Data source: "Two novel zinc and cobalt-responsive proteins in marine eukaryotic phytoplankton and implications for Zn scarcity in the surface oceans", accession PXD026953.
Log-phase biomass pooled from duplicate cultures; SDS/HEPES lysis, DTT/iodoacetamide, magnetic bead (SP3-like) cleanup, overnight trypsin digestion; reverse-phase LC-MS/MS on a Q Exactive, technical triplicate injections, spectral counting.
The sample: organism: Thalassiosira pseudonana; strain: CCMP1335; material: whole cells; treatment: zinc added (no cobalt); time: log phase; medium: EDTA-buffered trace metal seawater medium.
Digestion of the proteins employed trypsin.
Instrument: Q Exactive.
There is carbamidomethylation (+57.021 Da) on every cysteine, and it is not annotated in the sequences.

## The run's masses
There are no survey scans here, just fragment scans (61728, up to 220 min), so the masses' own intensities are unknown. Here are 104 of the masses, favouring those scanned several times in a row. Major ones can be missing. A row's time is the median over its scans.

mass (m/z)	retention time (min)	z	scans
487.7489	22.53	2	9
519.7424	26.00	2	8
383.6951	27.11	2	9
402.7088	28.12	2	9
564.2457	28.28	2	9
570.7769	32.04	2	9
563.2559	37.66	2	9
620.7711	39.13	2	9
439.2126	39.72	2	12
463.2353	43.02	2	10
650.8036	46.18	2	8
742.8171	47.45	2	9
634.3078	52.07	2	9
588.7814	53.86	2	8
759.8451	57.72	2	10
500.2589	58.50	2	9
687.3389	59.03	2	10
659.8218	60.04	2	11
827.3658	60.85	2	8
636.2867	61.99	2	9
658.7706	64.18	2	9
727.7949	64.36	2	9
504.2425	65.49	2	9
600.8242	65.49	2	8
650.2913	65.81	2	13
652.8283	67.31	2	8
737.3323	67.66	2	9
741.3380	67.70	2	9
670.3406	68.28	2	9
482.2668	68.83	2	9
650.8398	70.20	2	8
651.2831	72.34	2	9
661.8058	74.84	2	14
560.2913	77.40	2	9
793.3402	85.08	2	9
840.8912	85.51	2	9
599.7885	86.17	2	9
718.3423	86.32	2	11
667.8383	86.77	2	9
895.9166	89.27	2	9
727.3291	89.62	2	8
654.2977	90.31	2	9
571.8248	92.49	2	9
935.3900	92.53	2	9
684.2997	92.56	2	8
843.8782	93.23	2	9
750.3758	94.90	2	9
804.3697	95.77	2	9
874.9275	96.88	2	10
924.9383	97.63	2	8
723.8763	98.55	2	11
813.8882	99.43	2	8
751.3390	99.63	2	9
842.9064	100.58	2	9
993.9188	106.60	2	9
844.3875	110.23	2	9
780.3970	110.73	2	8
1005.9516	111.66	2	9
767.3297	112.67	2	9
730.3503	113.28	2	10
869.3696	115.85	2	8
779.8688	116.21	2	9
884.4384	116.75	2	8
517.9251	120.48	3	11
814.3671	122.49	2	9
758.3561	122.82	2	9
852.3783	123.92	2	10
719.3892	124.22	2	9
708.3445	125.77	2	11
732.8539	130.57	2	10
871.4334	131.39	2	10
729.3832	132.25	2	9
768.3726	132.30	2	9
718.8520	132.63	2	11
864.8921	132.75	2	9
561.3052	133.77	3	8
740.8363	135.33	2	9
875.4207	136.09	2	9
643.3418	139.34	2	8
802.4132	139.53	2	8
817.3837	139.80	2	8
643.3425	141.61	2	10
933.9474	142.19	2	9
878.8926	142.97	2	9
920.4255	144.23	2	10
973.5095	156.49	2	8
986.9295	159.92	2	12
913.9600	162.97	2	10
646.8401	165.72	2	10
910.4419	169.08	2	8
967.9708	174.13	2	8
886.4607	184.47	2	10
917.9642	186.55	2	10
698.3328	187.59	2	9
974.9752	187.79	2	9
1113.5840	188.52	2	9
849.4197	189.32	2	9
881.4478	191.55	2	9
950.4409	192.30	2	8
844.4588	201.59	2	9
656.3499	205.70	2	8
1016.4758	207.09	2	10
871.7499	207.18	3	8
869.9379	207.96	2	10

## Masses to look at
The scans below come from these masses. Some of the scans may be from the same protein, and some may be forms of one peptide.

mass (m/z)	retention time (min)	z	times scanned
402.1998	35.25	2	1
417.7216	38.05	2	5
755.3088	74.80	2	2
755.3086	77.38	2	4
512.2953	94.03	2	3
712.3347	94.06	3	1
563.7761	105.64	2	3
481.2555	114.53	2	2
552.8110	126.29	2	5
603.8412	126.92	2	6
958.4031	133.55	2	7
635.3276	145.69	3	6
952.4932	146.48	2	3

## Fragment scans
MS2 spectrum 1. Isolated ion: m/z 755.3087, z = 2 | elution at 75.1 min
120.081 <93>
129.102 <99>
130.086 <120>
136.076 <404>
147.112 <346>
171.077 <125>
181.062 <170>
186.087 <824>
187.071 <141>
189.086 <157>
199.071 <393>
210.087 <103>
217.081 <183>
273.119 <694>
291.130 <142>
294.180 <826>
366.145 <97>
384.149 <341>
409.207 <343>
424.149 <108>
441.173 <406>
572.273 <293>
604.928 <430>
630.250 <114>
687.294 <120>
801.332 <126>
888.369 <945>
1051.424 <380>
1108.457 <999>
Ranked matches:
1. ESGQGYSNDYDFK (prob. 99%)
From: Photosystem II Psb31 protein domain-containing protein (THAPSDRAFT_24769, B8CC14, Thalassiosira pseudonana)
Ion assignments:
120.081 → immonium F
129.102 → y1-H2O
130.086 → y1-NH3
136.076 → immonium Y
147.112 → y1
186.087 → int. GQ
189.086 → a2
199.071 → b2-H2O
217.081 → b2
273.119 → int. SGQ
294.180 → y2
384.149 → b4-H2O
409.207 → y3
441.173 → b5-H2O
572.273 → y4
687.294 → y5
801.332 → y6
888.369 → y7
1051.424 → y8
1108.457 → y9

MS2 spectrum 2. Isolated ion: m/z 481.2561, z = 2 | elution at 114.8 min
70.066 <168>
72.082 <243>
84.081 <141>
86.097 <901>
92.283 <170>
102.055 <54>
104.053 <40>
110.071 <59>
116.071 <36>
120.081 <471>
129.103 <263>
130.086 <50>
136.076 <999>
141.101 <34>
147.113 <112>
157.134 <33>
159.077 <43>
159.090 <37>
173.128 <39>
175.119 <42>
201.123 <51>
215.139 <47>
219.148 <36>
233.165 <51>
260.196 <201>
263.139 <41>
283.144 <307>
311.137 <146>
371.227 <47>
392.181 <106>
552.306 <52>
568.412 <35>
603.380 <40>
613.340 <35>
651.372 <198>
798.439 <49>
Ranked matches:
1. YFVYEIK (prob. 99%)
From: The actin binding protein cofilin-like protein (THAPSDRAFT_4830, B8C0E9, Thalassiosira pseudonana)
Ion assignments:
72.082 → immonium V
84.081 → immonium K-NH3
86.097 → immonium L/I
102.055 → immonium E
120.081 → immonium F
129.103 → y1-H2O
130.086 → y1-NH3
136.076 → immonium Y
147.113 → y1
260.196 → y2
263.139 → int. VY
283.144 → a2
311.137 → b2
371.227 → y3-H2O
392.181 → int. VYE
552.306 → y4
651.372 → y5
798.439 → y6

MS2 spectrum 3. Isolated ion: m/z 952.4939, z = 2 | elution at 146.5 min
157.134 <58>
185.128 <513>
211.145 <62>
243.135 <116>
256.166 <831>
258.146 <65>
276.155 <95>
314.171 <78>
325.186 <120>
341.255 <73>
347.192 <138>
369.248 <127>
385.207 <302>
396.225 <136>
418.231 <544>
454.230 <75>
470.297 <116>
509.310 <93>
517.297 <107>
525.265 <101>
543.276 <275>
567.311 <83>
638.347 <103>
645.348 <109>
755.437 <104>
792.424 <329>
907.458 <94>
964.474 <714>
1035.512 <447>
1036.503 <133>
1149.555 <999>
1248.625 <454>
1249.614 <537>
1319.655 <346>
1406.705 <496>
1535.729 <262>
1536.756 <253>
Ranked matches:
1. IAALESAVNAGDFGAVAAEK (prob. 99%)
From: Photosystem II Psb31 protein domain-containing protein (THAPSDRAFT_24769, B8CC14, Thalassiosira pseudonana)
Ion assignments:
157.134 → a2
185.128 → b2
243.135 → int. LE
256.166 → b3
258.146 → y2-H2O
276.155 → y2
314.171 → int. ALE
341.255 → a4
347.192 → y3
369.248 → b4
385.207 → int. AALE
418.231 → y4
517.297 → y5
567.311 → b6-H2O
638.347 → b7-H2O
645.348 → y7
755.437 → b8
792.424 → y8
907.458 → y9
964.474 → y10
1035.512 → y11
1149.555 → y12
1248.625 → y13
1319.655 → y14
1406.705 → y15
1535.729 → y16

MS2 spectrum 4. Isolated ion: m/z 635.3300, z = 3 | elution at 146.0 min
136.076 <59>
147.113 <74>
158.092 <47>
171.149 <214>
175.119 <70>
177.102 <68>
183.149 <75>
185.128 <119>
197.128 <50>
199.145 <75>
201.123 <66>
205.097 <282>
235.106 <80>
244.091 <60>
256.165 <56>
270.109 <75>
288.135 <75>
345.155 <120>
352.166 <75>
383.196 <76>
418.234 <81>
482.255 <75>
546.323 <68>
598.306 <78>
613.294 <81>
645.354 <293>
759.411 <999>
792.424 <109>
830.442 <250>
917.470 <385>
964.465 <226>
The same neutral mass as scan 3, at another charge. Recurring here: that scan's b2, b3, y4, y7, y8 and y10.
Ranked matches:
1. IAALESAVNAGDFGAVAAEK (prob. 90%)
From: Photosystem II Psb31 protein domain-containing protein (THAPSDRAFT_24769, B8CC14, Thalassiosira pseudonana)
Ion assignments:
147.113 → y1
185.128 → b2
244.091 → int. AGD
256.165 → b3
418.234 → y4
645.354 → y7
792.424 → y8
964.465 → y10
Likely also present: FGFSAPGDIVMK (2+), giving b2 205.097, b3 352.166, y7 759.411, y8 830.442, y9 917.470

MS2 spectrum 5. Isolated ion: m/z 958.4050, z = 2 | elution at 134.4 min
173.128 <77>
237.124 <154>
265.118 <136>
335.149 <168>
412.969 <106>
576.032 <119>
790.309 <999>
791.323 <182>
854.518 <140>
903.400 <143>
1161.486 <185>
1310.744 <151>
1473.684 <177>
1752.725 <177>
Ranked matches:
1. TYEDFVEELPENDCR (prob. 90%)
From: The actin binding protein cofilin-like protein (THAPSDRAFT_4830, B8C0E9, Thalassiosira pseudonana)
Ion assignments:
237.124 → a2
265.118 → b2
335.149 → y2
790.309 → y6
903.400 → y7
1161.486 → y9

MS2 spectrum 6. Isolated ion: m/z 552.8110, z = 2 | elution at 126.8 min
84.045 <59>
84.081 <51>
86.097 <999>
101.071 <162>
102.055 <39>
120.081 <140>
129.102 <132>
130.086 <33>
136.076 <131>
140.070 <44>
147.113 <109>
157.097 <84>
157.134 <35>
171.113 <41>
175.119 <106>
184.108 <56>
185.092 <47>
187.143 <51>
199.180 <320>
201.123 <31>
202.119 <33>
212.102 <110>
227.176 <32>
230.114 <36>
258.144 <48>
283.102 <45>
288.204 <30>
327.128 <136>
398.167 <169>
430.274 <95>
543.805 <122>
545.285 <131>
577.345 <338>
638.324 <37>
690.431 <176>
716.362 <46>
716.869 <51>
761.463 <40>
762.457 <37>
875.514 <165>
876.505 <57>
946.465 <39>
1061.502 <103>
Ranked matches:
1. QTNAIFAAIR (prob. 99%)
From: Photosystem II Psb31 protein domain-containing protein (THAPSDRAFT_24769, B8CC14, Thalassiosira pseudonana)
Ion assignments:
84.045 → immonium Q-NH3
86.097 → immonium L/I
101.071 → a1
120.081 → immonium F
175.119 → y1
202.119 → a2
212.102 → b2-H2O
230.114 → b2
288.204 → y2
327.128 → b3-NH3
398.167 → b4-NH3
430.274 → y4
543.805 → precursor-H2O++
577.345 → y5
690.431 → y6
761.463 → y7
875.514 → y8

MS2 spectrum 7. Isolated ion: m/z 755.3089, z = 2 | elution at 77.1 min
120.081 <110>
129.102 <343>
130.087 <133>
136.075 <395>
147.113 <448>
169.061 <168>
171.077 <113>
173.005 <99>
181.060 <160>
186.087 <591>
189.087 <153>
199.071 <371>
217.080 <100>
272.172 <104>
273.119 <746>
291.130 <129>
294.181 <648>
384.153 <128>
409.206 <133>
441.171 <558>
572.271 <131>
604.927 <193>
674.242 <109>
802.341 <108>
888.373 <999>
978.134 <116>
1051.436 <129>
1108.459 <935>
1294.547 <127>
The same precursor as scan 1, but 2 min later. Shared peaks include scan 1's b2, y1, y2, y3, y4, y7, y8 and y9.
Ranked matches:
1. ESGQGYSNDYDFK (prob. 99%)
From: Photosystem II Psb31 protein domain-containing protein (THAPSDRAFT_24769, B8CC14, Thalassiosira pseudonana)
Ion assignments:
120.081 → immonium F
129.102 → y1-H2O
130.087 → y1-NH3
136.075 → immonium Y
147.113 → y1
186.087 → int. GQ
189.087 → a2
199.071 → b2-H2O
217.080 → b2
273.119 → int. SGQ
294.181 → y2
384.153 → b4-H2O
409.206 → y3
441.171 → b5-H2O
572.271 → y4
888.373 → y7
1051.436 → y8
1108.459 → y9

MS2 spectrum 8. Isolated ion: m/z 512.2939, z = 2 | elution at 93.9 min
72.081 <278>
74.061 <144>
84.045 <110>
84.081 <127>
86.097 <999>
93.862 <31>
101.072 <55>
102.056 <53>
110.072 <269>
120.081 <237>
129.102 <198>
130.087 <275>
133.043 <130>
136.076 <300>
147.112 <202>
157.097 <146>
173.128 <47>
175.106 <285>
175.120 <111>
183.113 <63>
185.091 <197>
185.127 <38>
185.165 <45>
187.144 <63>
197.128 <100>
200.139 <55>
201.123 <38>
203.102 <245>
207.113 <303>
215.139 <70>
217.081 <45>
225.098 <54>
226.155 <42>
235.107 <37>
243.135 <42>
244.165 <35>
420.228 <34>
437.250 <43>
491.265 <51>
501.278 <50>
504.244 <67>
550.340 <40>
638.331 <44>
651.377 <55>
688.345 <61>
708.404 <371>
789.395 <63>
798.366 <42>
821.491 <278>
Ranked matches:
1. TTLGTIYVR (prob. 99%)
From: Photosystem II Psb31 protein domain-containing protein (THAPSDRAFT_24769, B8CC14, Thalassiosira pseudonana)
Ion assignments:
72.081 → immonium V
74.061 → a1
86.097 → immonium L/I
136.076 → immonium Y
175.106 → a2
175.120 → y1
185.091 → b2-H2O
187.144 → int. TL-CO
197.128 → int. TL-H2O
203.102 → b2
215.139 → int. TL
420.228 → y3-NH3
437.250 → y3
550.340 → y4
651.377 → y5
708.404 → y6
821.491 → y7

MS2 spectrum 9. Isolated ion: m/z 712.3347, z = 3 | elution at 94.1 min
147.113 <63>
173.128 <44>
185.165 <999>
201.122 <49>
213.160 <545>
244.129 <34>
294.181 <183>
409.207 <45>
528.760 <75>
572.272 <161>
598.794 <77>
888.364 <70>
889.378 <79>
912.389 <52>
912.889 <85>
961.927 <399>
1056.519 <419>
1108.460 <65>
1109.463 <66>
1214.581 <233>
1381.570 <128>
Against scan 7, this peptide measures about 625.38 Da heavier. The peaks in common include that scan's y1, y2, y3, y4 and y9.
Ranked matches:
1. VIVADKESGQGYSNDYDFK (prob. 90%)
From: Photosystem II Psb31 protein domain-containing protein (THAPSDRAFT_24769, B8CC14, Thalassiosira pseudonana)
Ion assignments:
147.113 → y1
185.165 → a2
213.160 → b2
244.129 → int. DK
294.181 → y2
409.207 → y3
572.272 → y4
912.389 → y16++
912.889 → y16++ 13C
961.927 → y17++
1108.460 → y9
1109.463 → y9 13C

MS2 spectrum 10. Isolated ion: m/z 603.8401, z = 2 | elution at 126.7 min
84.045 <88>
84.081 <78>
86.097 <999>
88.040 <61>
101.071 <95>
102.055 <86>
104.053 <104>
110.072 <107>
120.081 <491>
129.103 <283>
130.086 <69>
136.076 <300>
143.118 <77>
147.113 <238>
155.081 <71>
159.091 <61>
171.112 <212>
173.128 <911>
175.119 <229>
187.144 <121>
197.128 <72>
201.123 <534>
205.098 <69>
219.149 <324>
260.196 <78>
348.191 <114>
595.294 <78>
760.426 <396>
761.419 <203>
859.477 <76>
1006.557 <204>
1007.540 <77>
Ranked matches:
1. TVFVGGGLTDLK (prob. 90%)
From: Uncharacterized protein (THAPSDRAFT_21710, B8BXJ7, Thalassiosira pseudonana)
Ion assignments:
84.081 → immonium K-NH3
86.097 → immonium L/I
88.040 → immonium D
120.081 → immonium F
129.103 → y1-H2O
130.086 → y1-NH3
143.118 → int. GL-CO
147.113 → y1
171.112 → int. GL
173.128 → a2
201.123 → b2
260.196 → y2
348.191 → b3
760.426 → y8
859.477 → y9
1006.557 → y10

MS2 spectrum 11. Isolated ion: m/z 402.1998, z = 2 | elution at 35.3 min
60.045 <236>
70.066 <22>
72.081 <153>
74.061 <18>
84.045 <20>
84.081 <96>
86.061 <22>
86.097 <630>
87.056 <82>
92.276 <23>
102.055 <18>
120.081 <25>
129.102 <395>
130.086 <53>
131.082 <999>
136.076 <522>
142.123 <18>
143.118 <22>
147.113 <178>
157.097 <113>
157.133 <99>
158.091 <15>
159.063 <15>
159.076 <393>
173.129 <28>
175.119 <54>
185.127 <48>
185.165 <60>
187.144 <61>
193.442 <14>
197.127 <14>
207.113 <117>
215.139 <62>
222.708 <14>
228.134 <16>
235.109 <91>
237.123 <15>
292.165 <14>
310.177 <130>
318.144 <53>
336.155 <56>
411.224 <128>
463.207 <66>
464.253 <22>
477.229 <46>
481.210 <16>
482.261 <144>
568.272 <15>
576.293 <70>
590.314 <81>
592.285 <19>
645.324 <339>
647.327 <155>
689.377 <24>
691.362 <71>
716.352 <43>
Ranked matches:
1. SAYATYK (prob. 98%)
From: Photosystem II Psb31 protein domain-containing protein (THAPSDRAFT_24769, B8CC14, Thalassiosira pseudonana)
Ion assignments:
60.045 → a1
74.061 → immonium T
84.081 → immonium K-NH3
129.102 → y1-H2O
130.086 → y1-NH3
131.082 → a2
136.076 → immonium Y
147.113 → y1
159.076 → b2
207.113 → int. AY-CO
235.109 → int. AY
292.165 → y2-H2O
310.177 → y2
318.144 → int. YAT-H2O
336.155 → int. YAT
411.224 → y3
464.253 → y4-H2O
482.261 → y4
645.324 → y5

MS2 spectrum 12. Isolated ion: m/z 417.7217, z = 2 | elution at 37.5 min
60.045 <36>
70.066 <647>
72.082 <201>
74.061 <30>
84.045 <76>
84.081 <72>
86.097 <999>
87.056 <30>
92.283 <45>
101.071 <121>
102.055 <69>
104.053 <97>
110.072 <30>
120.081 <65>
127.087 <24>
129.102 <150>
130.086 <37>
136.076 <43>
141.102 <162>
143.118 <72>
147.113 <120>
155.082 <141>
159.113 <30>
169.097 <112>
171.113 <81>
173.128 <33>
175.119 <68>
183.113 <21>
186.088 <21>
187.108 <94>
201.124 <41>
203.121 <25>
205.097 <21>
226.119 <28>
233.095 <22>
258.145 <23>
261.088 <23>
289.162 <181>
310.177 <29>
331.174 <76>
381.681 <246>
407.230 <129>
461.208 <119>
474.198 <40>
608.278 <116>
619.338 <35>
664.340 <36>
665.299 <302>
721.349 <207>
Ranked matches:
1. LGQEPYK (prob. 95%)
From: The actin binding protein cofilin-like protein (THAPSDRAFT_4830, B8C0E9, Thalassiosira pseudonana)
Ion assignments:
70.066 → immonium P
84.045 → immonium E-H2O
84.081 → immonium K-NH3
86.097 → immonium L/I
101.071 → immonium Q
102.055 → immonium E
129.102 → y1-H2O
130.086 → y1-NH3
136.076 → immonium Y
143.118 → a2
147.113 → y1
171.113 → b2
186.088 → int. GQ
310.177 → y2
407.230 → y3
664.340 → y5
721.349 → y6
Likely also present: APGFGDNR (2+), giving b2 169.097, y1 175.119, b3 226.119, y2 289.162, y4 461.208, y5 608.278, y6 665.299

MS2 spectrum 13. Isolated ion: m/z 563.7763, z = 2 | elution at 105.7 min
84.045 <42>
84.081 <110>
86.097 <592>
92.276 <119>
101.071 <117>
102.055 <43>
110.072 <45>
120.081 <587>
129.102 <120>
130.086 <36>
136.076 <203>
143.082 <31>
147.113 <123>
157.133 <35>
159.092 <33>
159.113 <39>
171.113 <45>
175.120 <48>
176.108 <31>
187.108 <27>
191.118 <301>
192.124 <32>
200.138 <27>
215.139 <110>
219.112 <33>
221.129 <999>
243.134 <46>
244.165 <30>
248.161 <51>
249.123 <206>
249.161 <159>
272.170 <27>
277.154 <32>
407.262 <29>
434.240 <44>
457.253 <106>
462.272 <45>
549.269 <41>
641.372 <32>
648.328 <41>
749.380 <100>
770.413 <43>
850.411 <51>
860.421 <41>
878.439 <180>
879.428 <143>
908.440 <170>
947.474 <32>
Ranked matches:
1. TFETVDWTK (prob. 99%)
From: Uncharacterized protein (THAPSDRAFT_3229, B8BX68, Thalassiosira pseudonana)
Ion assignments:
84.045 → immonium E-H2O
84.081 → immonium K-NH3
102.055 → immonium E
120.081 → immonium F
129.102 → y1-H2O
130.086 → y1-NH3
147.113 → y1
159.092 → immonium W
221.129 → a2
248.161 → y2
249.123 → b2
434.240 → y3
549.269 → y4
648.328 → y5
749.380 → y6
860.421 → y7-H2O
878.439 → y7

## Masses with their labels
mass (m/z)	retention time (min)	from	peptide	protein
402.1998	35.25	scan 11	SAYATYK	Photosystem II Psb31 protein domain-containing protein (B8CC14)
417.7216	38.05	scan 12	LGQEPYK	The actin binding protein cofilin-like protein (B8C0E9)
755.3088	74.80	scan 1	ESGQGYSNDYDFK	Photosystem II Psb31 protein domain-containing protein (B8CC14)
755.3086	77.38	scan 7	ESGQGYSNDYDFK	Photosystem II Psb31 protein domain-containing protein (B8CC14)
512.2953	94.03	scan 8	TTLGTIYVR	Photosystem II Psb31 protein domain-containing protein (B8CC14)
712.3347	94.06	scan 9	VIVADKESGQGYSNDYDFK	Photosystem II Psb31 protein domain-containing protein (B8CC14)
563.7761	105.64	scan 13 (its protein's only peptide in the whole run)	TFETVDWTK	Uncharacterized protein (B8BX68) (rests on one peptide)
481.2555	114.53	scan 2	YFVYEIK	The actin binding protein cofilin-like protein (B8C0E9)
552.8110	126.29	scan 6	QTNAIFAAIR	Photosystem II Psb31 protein domain-containing protein (B8CC14)
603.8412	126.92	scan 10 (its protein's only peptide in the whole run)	TVFVGGGLTDLK	Uncharacterized protein (B8BXJ7) (rests on one peptide)
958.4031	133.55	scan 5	TYEDFVEELPENDCR	The actin binding protein cofilin-like protein (B8C0E9)
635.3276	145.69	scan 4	IAALESAVNAGDFGAVAAEK	Photosystem II Psb31 protein domain-containing protein (B8CC14)
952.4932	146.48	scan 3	IAALESAVNAGDFGAVAAEK	Photosystem II Psb31 protein domain-containing protein (B8CC14)

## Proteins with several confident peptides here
- Scans 1, 3, 4, 6, 7, 8, 9 and 11: 6 peptides of Photosystem II Psb31 protein domain-containing protein (THAPSDRAFT_24769, B8CC14, Thalassiosira pseudonana). These scans cover residues 74-93, 116-125, 134-140, 147-165 and 168-176 of its 176 residues.
- Scans 2, 5 and 12: 3 peptides of The actin binding protein cofilin-like protein (THAPSDRAFT_4830, B8C0E9, Thalassiosira pseudonana). These scans cover residues 20-26, 29-35 and 51-65 of its 142 residues.